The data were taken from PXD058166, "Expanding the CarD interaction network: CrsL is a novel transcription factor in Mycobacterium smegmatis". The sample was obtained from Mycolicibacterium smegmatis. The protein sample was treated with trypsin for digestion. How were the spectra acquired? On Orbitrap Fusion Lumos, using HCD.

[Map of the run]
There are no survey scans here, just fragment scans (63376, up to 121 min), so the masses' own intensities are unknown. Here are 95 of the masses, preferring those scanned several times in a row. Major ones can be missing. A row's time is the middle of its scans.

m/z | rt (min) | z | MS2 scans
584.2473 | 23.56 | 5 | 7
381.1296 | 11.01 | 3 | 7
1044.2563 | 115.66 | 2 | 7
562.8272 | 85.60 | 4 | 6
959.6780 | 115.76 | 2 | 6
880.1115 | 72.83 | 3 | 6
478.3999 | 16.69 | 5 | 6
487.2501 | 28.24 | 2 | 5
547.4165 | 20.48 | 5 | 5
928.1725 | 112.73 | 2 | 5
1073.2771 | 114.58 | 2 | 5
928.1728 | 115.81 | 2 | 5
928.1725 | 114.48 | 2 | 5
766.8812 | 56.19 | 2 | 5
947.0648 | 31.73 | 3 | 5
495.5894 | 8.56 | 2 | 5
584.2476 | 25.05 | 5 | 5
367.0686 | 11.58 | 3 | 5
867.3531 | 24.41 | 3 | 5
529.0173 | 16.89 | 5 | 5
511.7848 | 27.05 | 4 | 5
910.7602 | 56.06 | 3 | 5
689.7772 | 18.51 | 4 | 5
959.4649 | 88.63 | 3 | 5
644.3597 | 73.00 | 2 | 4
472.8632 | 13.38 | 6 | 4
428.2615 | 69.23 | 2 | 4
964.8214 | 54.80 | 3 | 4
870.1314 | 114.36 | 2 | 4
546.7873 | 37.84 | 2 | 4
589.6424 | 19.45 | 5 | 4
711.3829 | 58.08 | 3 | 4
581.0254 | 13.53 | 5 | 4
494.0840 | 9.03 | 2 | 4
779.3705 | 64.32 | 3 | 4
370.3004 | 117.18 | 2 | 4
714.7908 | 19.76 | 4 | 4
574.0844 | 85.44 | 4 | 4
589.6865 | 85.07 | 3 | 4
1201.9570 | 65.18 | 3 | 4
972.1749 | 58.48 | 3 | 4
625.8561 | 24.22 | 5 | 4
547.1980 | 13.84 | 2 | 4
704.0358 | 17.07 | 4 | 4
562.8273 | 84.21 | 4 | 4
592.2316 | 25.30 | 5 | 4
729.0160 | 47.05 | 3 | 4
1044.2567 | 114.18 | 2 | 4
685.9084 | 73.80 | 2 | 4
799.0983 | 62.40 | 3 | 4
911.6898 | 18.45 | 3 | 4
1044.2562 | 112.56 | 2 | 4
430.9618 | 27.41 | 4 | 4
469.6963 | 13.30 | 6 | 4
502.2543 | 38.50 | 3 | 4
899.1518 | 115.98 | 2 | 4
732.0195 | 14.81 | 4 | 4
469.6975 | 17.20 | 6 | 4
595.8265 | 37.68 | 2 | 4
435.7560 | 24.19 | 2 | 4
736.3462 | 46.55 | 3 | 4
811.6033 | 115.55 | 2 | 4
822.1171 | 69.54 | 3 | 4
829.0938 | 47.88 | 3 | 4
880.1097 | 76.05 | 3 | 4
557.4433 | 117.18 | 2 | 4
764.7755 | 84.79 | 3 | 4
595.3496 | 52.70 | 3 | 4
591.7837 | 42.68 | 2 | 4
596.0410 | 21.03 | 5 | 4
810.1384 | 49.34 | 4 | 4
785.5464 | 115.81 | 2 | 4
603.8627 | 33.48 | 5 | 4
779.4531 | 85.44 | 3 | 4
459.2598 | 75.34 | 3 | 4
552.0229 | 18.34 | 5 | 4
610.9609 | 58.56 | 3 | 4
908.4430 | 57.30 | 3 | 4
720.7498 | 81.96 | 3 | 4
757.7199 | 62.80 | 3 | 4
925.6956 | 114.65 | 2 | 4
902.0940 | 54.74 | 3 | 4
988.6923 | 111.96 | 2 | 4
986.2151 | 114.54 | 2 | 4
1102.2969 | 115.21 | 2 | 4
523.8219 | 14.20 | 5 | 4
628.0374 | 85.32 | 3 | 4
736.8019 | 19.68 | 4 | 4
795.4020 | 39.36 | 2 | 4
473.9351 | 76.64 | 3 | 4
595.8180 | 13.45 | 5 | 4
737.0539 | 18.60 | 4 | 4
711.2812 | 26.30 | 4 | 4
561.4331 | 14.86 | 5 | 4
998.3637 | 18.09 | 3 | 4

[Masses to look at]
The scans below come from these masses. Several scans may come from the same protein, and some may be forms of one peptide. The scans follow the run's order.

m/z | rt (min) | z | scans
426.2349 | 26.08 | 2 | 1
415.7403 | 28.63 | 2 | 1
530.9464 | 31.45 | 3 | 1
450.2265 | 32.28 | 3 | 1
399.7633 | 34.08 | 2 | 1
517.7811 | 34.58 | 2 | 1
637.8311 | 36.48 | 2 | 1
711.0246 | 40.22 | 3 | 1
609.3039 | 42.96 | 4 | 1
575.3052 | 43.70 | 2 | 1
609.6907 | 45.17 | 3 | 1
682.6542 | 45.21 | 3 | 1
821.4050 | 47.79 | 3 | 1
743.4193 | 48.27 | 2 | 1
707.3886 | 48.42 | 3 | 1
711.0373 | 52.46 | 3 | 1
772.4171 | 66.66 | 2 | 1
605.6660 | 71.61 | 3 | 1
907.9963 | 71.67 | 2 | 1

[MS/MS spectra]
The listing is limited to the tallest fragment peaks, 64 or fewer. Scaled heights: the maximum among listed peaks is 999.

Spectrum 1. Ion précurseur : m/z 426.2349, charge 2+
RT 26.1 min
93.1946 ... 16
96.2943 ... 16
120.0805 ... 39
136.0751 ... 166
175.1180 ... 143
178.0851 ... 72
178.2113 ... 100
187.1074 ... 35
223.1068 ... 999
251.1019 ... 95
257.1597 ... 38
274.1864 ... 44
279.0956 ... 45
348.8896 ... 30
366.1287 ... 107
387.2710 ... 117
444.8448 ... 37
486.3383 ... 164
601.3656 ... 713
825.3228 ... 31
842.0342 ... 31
Fragment matches: 175.1180 -> y1, 274.1864 -> y2, 387.2710 -> y3, 486.3383 -> y4, 601.3656 -> y5, 251.1019 -> b2, 366.1287 -> b3, 257.1597 -> y2-17, 223.1068 -> a2, 279.0956 -> YD internal, 136.0751 -> immonium Y
Peptide call: SYDVIVR, 99%
From: D-amino acid aminohydrolase (MSMEI_5982, I7FMA8)

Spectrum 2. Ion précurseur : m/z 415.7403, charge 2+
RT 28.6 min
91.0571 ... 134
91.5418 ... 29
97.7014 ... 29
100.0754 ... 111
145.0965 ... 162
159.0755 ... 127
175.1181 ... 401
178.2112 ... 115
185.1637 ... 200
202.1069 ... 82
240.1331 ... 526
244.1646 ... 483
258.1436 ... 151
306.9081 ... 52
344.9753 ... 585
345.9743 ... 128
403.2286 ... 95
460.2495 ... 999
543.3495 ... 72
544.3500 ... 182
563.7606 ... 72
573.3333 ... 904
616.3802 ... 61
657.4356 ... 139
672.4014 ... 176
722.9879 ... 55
Fragment matches: 175.1181 -> y1, 403.2286 -> y3, 460.2495 -> y4, 573.3333 -> y5, 672.4014 -> y6, 159.0755 -> b2, 258.1436 -> b3, 240.1331 -> b3-18
Peptide call: ASVLGLDR, 98%
From: D-amino acid aminohydrolase (MSMEI_5982, I7FMA8)

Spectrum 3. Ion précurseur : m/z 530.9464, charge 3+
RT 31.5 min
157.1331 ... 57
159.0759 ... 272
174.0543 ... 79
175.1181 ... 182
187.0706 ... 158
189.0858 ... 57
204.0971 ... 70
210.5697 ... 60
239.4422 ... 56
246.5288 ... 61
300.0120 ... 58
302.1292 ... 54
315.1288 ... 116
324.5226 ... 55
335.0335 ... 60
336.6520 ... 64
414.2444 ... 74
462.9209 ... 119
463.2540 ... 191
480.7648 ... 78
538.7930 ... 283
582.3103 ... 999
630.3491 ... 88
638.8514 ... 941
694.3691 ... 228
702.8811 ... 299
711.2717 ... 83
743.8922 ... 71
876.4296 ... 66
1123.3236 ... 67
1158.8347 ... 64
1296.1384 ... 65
Fragment matches: 175.1181 -> y1, 538.7930 -> y9^2, 582.3103 -> y10^2, 638.8514 -> y11^2, 702.8811 -> y12^2, 187.0706 -> b2, 315.1288 -> b3, 694.3691 -> y12-17^2, 159.0759 -> a2, 414.2444 -> LSGR internal, 463.2540 -> FLTT internal
Peptide call: DAQLSGRPFLTTER, 90%
From: D-amino acid aminohydrolase (MSMEI_5982, I7FMA8)

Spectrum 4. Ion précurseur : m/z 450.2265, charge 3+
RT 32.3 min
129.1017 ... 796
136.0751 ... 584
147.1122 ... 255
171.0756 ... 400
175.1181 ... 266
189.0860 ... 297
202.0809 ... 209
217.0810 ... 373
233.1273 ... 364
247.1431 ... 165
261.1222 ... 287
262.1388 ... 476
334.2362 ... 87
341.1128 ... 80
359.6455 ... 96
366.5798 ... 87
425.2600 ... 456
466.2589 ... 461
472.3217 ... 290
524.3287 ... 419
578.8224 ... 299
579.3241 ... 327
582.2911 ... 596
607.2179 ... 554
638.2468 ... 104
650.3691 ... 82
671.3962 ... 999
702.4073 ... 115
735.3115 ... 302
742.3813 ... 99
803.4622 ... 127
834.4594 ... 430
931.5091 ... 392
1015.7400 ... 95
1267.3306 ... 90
Fragment matches: 175.1181 -> y1, 425.2600 -> y3, 524.3287 -> y4, 671.3962 -> y5, 834.4594 -> y6, 931.5091 -> y7, 466.2589 -> y7^2, 217.0810 -> b2, 189.0860 -> a2, 202.0809 -> SN internal, 233.1273 -> PY-28 internal, 247.1431 -> FV internal, 261.1222 -> PY internal, 136.0751 -> immonium Y
Peptide call: TDSNPYFVHLR, 99%
From: Periplasmic binding protein/LacI transcriptional regulator (MSMEI_6622, I7FVR7)

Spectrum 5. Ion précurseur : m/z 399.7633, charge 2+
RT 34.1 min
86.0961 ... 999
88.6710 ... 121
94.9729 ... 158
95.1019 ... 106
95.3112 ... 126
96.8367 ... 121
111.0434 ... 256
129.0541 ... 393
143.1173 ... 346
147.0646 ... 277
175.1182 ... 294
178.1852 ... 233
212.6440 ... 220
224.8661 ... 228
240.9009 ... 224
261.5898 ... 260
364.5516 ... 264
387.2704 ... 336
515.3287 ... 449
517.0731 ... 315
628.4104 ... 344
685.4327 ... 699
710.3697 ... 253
Fragment matches: 175.1182 -> y1, 387.2704 -> y3, 515.3287 -> y4, 628.4104 -> y5, 685.4327 -> y6, 143.1173 -> a2, 86.0961 -> immonium L/I
Peptide call: LGLQIVR, 95%
From: Sensor histidine kinase PdtaS (pdtaS, A0QTP6)

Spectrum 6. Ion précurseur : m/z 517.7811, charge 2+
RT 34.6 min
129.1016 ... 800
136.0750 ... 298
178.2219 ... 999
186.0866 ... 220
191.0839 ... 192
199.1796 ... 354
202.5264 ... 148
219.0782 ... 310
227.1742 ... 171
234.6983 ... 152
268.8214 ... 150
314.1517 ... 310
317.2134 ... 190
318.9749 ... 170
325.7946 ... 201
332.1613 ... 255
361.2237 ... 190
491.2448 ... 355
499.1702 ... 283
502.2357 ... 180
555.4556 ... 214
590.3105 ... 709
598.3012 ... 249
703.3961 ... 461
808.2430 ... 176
Fragment matches: 491.2448 -> y5, 590.3105 -> y6, 703.3961 -> y7, 219.0782 -> b2, 332.1613 -> b3, 129.1016 -> y1-18, 314.1517 -> b3-18, 191.0839 -> a2
Peptide call: MSLLVSADAK, 90%
From: D-amino acid aminohydrolase (MSMEI_5982, I7FMA8)

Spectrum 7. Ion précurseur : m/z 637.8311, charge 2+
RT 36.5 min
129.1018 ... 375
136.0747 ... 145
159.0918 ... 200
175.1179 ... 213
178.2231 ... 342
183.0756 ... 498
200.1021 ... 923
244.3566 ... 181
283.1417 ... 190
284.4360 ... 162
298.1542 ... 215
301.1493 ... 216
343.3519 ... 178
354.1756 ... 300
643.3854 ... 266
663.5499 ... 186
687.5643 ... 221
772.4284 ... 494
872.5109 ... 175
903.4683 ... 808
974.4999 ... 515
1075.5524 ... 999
Fragment matches: 175.1179 -> y1, 643.3854 -> y5, 772.4284 -> y6, 903.4683 -> y7, 974.4999 -> y8, 1075.5524 -> y9, 200.1021 -> b2, 301.1493 -> b3, 183.0756 -> b2-17, 283.1417 -> b3-18, 354.1756 -> b4-18
Peptide call: AQTAMENLLQR, 99%
From: Periplasmic binding protein/LacI transcriptional regulator (MSMEI_6622, I7FVR7)

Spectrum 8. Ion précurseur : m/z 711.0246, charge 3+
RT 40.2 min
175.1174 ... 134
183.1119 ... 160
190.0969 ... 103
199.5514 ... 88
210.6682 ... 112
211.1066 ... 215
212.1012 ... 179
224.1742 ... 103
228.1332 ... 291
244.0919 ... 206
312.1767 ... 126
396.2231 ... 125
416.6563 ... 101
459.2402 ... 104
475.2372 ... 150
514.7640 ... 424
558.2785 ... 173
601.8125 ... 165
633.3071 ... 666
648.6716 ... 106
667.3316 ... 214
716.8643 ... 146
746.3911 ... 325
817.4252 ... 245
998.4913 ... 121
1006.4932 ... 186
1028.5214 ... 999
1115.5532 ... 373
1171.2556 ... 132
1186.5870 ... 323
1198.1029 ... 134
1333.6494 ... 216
Fragment matches: 175.1174 -> y1, 312.1767 -> y2, 475.2372 -> y3, 633.3071 -> y5, 746.3911 -> y6, 817.4252 -> y7, 1028.5214 -> y9, 514.7640 -> y9^2, 1115.5532 -> y10, 558.2785 -> y10^2, 1186.5870 -> y11, 1333.6494 -> y12, 667.3316 -> y12^2, 716.8643 -> y13^2, 228.1332 -> b2, 211.1066 -> b2-17, 998.4913 -> b10-18, 212.1012 -> PN internal, 244.0919 -> NE internal, 396.2231 -> PNAI internal
Peptide call: LNEGGEVVFASPNAISAYHR, 99%
From: Sensor histidine kinase PdtaS (pdtaS, A0QTP6)

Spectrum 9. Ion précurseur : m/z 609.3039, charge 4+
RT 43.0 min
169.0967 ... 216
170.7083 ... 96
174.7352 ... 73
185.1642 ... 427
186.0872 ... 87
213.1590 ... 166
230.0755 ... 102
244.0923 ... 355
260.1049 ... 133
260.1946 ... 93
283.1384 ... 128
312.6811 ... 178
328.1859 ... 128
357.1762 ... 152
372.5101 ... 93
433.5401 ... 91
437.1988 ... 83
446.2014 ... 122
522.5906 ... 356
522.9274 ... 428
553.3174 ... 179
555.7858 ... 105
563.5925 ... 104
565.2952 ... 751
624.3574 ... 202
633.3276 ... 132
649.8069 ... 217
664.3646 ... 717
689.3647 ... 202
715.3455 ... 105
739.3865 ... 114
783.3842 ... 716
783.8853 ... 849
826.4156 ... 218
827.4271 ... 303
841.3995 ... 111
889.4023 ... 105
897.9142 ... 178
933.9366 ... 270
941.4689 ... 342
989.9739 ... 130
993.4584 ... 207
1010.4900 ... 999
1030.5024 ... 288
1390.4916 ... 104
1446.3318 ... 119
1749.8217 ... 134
Fragment matches: 553.3174 -> y5, 624.3574 -> y6, 312.6811 -> y6^2, 739.3865 -> y7, 826.4156 -> y8, 1030.5024 -> y10, 649.8069 -> y12^2, 433.5401 -> y12^3, 783.3842 -> y15^2, 522.5906 -> y15^3, 897.9142 -> y17^2, 989.9739 -> y19^2, 213.1590 -> b2, 328.1859 -> b3, 889.4023 -> y17-17^2, 185.1642 -> a2, 244.0923 -> DAG internal, 357.1762 -> LDQ internal, 522.9274 -> y15^3+i, 783.8853 -> y15^2+i
Peptide call: VLDQLANDPAVHMGFSDAGAHLR, 99%
From: D-amino acid aminohydrolase (MSMEI_5982, I7FMA8)

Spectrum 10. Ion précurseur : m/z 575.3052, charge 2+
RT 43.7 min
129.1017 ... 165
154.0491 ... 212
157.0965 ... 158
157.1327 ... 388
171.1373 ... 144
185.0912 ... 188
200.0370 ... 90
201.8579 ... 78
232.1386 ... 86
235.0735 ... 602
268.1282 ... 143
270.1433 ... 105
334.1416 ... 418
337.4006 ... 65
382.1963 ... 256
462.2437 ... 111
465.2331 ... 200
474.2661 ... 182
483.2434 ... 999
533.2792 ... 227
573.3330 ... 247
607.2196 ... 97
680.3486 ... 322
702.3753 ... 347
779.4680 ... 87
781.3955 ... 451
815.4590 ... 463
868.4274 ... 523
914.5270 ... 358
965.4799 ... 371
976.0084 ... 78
Fragment matches: 462.2437 -> y3, 533.2792 -> y4, 680.3486 -> y5, 781.3955 -> y6, 868.4274 -> y7, 965.4799 -> y8, 483.2434 -> y8^2, 382.1963 -> y6-18^2, 157.1327 -> a2, 157.0965 -> PS-28 internal, 185.0912 -> PS internal
Peptide call: ALPSTFATWR, 99%
From: D-amino acid aminohydrolase (MSMEI_5982, I7FMA8)
Another precursor seems to contribute: SM[Oxidation]VLEVLEGR, charge 2, m/z 574.80; its peaks: 232.1386 -> y2, 235.0735 -> b2, 334.1416 -> b3, 474.2661 -> y4, 573.3330 -> y5, 702.3753 -> y6, 815.4590 -> y7, 914.5270 -> y8

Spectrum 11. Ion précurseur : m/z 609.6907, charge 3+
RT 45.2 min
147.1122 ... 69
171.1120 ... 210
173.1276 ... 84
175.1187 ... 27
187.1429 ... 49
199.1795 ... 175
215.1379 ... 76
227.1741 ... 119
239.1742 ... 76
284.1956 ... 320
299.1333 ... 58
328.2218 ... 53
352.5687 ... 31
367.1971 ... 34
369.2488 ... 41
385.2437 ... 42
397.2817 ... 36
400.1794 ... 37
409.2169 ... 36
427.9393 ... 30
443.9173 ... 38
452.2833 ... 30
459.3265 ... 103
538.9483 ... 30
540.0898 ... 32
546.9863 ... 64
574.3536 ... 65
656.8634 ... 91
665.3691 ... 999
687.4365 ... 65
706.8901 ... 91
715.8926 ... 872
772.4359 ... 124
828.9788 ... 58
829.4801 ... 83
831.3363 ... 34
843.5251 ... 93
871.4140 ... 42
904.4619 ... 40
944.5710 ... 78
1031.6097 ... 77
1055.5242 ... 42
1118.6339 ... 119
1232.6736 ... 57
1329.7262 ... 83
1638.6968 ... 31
Fragment matches: 147.1122 -> y1, 459.3265 -> y4, 574.3536 -> y5, 687.4365 -> y6, 843.5251 -> y8, 944.5710 -> y9, 1031.6097 -> y10, 1118.6339 -> y11, 1232.6736 -> y12, 1329.7262 -> y13, 665.3691 -> y13^2, 715.8926 -> y14^2, 772.4359 -> y15^2, 828.9788 -> y16^2, 171.1120 -> b2, 284.1956 -> b3, 397.2817 -> b4, 385.2437 -> y7-17^2, 706.8901 -> y14-18^2, 187.1429 -> IT-28 internal, 199.1795 -> IL-28 internal, 215.1379 -> IT internal, 227.1741 -> IL internal, 299.1333 -> PNS internal, 328.2218 -> LIT internal, 400.1794 -> TPNS internal, 829.4801 -> y16^2+i
Peptide call: GILITPNSSTGVLDAIKK, 99%
From: Periplasmic binding protein/LacI transcriptional regulator (MSMEI_6622, I7FVR7)

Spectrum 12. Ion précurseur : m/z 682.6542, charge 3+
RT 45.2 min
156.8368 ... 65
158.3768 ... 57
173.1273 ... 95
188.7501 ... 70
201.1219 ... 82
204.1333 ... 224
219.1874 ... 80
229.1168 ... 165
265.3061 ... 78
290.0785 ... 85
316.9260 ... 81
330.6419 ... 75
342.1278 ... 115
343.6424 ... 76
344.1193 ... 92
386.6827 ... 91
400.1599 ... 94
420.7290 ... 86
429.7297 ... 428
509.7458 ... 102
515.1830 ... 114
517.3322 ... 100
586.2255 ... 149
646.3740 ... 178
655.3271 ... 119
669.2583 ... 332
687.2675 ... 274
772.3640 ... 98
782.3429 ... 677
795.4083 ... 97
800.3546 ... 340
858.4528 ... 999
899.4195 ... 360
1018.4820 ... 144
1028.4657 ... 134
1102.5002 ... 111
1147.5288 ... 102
Fragment matches: 204.1333 -> y2, 517.3322 -> y5, 646.3740 -> y6, 858.4528 -> y8, 429.7297 -> y8^2, 1018.4820 -> y9, 509.7458 -> y9^2, 1147.5288 -> y10, 400.1599 -> b3, 515.1830 -> b4, 586.2255 -> b5, 687.2675 -> b6, 800.3546 -> b7, 899.4195 -> b8, 1028.4657 -> b9, 420.7290 -> y8-18^2, 669.2583 -> b6-18, 782.3429 -> b7-18, 772.3640 -> a7, 173.1273 -> SL-28 internal, 201.1219 -> SL internal, 229.1168 -> VE internal, 290.0785 -> EC[Carbamidomethyl] internal, 342.1278 -> PDE internal, 655.3271 -> PDESLI internal
Peptide call: DFHDATIVEC[Carbamidomethyl]PDESLIGK, 99%
From: D-amino acid aminohydrolase (MSMEI_5982, I7FMA8)

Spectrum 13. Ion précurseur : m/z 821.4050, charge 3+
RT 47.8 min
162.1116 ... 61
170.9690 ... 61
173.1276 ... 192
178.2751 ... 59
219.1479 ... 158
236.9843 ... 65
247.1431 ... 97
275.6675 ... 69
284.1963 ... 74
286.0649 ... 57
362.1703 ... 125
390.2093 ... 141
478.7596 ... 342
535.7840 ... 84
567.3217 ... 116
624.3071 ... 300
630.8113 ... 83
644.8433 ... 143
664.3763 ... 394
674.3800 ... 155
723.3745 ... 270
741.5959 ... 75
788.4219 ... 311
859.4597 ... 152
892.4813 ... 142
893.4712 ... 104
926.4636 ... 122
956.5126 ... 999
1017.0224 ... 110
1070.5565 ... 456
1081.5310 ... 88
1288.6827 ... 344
Fragment matches: 390.2093 -> y4, 624.3071 -> y6, 723.3745 -> y7, 893.4712 -> y9, 926.4636 -> b9
Peptide call: AVSALHEAFGLGGDDEAVVYAGTGR, 60%
From: Aspartokinase (ask, I7GFK4), if the peptide is right
Another precursor seems to contribute: IGLAPALDEVPPPTPR, charge 2, m/z 821.96; its peaks: 284.1963 -> b3, 567.3217 -> y5, 664.3763 -> y6, 892.4813 -> y8, 1288.6827 -> y12

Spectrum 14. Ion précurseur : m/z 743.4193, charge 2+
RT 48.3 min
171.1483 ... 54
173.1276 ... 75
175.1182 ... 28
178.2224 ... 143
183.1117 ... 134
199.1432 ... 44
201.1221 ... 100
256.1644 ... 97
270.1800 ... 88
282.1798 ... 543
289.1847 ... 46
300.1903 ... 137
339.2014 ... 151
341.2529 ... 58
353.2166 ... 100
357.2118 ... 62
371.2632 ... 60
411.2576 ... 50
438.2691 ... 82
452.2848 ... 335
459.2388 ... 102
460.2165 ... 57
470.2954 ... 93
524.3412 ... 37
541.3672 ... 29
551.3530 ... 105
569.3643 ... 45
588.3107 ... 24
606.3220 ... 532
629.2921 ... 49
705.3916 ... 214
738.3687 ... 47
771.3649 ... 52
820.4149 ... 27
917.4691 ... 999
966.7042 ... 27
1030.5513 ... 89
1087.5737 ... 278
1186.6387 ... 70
Fragment matches: 289.1847 -> y3, 606.3220 -> y6, 705.3916 -> y7, 820.4149 -> y8, 917.4691 -> y9, 459.2388 -> y9^2, 1030.5513 -> y10, 1087.5737 -> y11, 1186.6387 -> y12, 201.1221 -> b2, 300.1903 -> b3, 569.3643 -> b6, 183.1117 -> b2-18, 282.1798 -> b3-18, 438.2691 -> b5-18, 551.3530 -> b6-18, 173.1276 -> a2, 541.3672 -> a6, 171.1483 -> VV-28 internal, 199.1432 -> VV internal, 256.1644 -> VVG internal, 270.1800 -> VGL internal, 357.2118 -> TVVG internal, 460.2165 -> PGYAA internal, 629.2921 -> PDVPGY internal
Peptide call: VTVVGLPDVPGYAAK, 99%
From: Aspartokinase (ask, I7GFK4)

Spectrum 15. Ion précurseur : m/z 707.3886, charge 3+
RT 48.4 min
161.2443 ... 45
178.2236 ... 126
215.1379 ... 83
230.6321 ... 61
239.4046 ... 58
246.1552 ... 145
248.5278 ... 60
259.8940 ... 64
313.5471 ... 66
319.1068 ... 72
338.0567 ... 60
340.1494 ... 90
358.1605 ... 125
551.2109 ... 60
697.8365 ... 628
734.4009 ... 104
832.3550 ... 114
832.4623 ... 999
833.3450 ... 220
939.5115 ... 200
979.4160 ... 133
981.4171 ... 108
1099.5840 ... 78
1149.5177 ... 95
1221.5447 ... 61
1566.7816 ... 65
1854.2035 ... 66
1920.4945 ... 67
Fragment matches: 734.4009 -> y13^2, 832.4623 -> y15^2, 939.5115 -> y17^2, 358.1605 -> b3, 340.1494 -> b3-18, 215.1379 -> a2
Peptide call: ELDVPVVAISQLNRGPEQR, 60%
From: Replicative DNA helicase (dnaB, I7FPC4), if the peptide is right

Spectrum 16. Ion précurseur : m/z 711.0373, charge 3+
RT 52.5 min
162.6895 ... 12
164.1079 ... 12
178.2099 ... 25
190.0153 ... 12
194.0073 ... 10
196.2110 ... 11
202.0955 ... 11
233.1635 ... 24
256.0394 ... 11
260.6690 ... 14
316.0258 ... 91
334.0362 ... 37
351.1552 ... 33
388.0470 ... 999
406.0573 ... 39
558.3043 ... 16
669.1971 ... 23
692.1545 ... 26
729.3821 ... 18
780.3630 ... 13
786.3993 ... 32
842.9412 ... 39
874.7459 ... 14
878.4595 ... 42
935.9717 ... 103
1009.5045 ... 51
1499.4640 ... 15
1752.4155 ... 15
Fragment matches: 558.3043 -> y10^2, 729.3821 -> y13^2, 786.3993 -> y14^2, 842.9412 -> y15^2, 878.4595 -> y16^2, 935.9717 -> y17^2, 1009.5045 -> y18^2, 233.1635 -> a2
Peptide call: IFDALNNVESMRPAIDAVR, 90%
From: Pyruvate carboxylase (pca, I7G857)

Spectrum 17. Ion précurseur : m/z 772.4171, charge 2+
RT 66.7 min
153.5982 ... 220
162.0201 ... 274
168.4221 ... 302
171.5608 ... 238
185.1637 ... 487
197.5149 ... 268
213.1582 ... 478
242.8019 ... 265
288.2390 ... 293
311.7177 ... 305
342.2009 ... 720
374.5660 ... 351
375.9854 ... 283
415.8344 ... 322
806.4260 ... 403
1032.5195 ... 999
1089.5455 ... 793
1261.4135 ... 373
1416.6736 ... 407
Fragment matches: 806.4260 -> y7, 1032.5195 -> y9, 1089.5455 -> y10, 213.1582 -> b2, 342.2009 -> b3, 185.1637 -> a2
Peptide call: LVELGPEGFAGWLR, 90%
From: Pyruvate carboxylase (pca, I7G857)

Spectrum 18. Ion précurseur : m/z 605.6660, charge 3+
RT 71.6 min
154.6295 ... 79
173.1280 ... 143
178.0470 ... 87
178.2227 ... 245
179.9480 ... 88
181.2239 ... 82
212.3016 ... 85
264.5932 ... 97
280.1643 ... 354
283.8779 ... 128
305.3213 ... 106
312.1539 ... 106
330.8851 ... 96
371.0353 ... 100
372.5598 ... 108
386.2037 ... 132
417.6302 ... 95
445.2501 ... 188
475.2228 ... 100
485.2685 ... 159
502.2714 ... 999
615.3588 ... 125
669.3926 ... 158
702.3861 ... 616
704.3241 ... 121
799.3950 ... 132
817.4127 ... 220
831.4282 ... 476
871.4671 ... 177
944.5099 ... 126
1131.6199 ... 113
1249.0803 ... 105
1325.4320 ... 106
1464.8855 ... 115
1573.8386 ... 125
Fragment matches: 445.2501 -> y4, 502.2714 -> y5, 615.3588 -> y6, 702.3861 -> y7, 831.4282 -> y8, 944.5099 -> y9, 386.2037 -> b4, 669.3926 -> b7, 871.4671 -> b9, 173.1280 -> a2
Peptide call: ISNALVAMAIESLGAQAR, 90%
From: Aspartokinase (ask, I7GFK4)

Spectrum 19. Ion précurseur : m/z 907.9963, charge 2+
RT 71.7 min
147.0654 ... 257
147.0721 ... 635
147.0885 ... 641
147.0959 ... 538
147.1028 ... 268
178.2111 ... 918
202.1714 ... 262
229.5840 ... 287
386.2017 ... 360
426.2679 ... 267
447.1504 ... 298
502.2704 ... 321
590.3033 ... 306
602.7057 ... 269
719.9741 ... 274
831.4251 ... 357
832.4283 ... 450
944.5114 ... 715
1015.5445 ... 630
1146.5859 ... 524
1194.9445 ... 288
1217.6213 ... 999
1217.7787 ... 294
Same neutral mass as scan 18, in a different charge state and at about the same time. Recurring here: scan 18's b4, y5, y8 and y9.
Fragment matches: 502.2704 -> y5, 831.4251 -> y8, 944.5114 -> y9, 1015.5445 -> y10, 1146.5859 -> y11, 1217.6213 -> y12, 386.2017 -> b4
Peptide call: ISNALVAMAIESLGAQAR, 90%
From: Aspartokinase (ask, I7GFK4)

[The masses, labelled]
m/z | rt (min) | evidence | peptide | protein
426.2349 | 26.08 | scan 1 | SYDVIVR | D-amino acid aminohydrolase (I7FMA8)
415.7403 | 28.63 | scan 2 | ASVLGLDR | D-amino acid aminohydrolase (I7FMA8)
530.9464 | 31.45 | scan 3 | DAQLSGRPFLTTER | D-amino acid aminohydrolase (I7FMA8)
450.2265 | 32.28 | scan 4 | TDSNPYFVHLR | Periplasmic binding protein/LacI transcriptional regulator (I7FVR7)
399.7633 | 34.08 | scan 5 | LGLQIVR | pdtaS
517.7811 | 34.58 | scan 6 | MSLLVSADAK | D-amino acid aminohydrolase (I7FMA8)
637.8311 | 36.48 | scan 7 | AQTAMENLLQR | Periplasmic binding protein/LacI transcriptional regulator (I7FVR7)
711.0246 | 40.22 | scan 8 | LNEGGEVVFASPNAISAYHR | pdtaS
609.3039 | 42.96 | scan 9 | VLDQLANDPAVHMGFSDAGAHLR | D-amino acid aminohydrolase (I7FMA8)
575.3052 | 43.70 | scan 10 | ALPSTFATWR | D-amino acid aminohydrolase (I7FMA8)
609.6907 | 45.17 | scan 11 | GILITPNSSTGVLDAIKK | Periplasmic binding protein/LacI transcriptional regulator (I7FVR7)
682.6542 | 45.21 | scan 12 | DFHDATIVEC[Carbamidomethyl]PDESLIGK | D-amino acid aminohydrolase (I7FMA8)
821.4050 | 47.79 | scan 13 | AVSALHEAFGLGGDDEAVVYAGTGR (uncertain) | ask, if the peptide is right
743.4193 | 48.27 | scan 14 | VTVVGLPDVPGYAAK | ask
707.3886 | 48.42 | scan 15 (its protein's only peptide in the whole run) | ELDVPVVAISQLNRGPEQR (uncertain) | dnaB, if the peptide is right (rests on one peptide)
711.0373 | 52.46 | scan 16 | IFDALNNVESMRPAIDAVR | pca
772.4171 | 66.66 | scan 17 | LVELGPEGFAGWLR | pca
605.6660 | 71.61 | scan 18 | ISNALVAMAIESLGAQAR | ask
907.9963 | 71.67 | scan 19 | ISNALVAMAIESLGAQAR | ask

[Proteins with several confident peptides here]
- Scans 1, 2, 3, 6, 9, 10 and 12: 7 peptides of D-amino acid aminohydrolase (MSMEI_5982, I7FMA8). These scans cover residues 2-8, 160-167, 217-226, 273-282, 375-392, 434-456 and 473-486 of its 593 residues.
- Scans 4, 7 and 11: 3 peptides of Periplasmic binding protein/LacI transcriptional regulator (MSMEI_6622, I7FVR7). These scans cover residues 44-54, 96-113 and 209-219 of its 332 residues.
- Scans 5 and 8: 2 peptides of Sensor histidine kinase PdtaS (pdtaS, A0QTP6). These scans cover residues 183-202 and 456-462 of its 499 residues.
- Scans 14, 18 and 19: 2 peptides of Aspartokinase (ask, I7GFK4). These scans cover residues 76-93 and 267-281 of its 421 residues. Scan 13 may belong here too.
- Scans 16 and 17: 2 peptides of Pyruvate carboxylase (pca, I7G857). These scans cover residues 506-519 and 637-655 of its 1127 residues.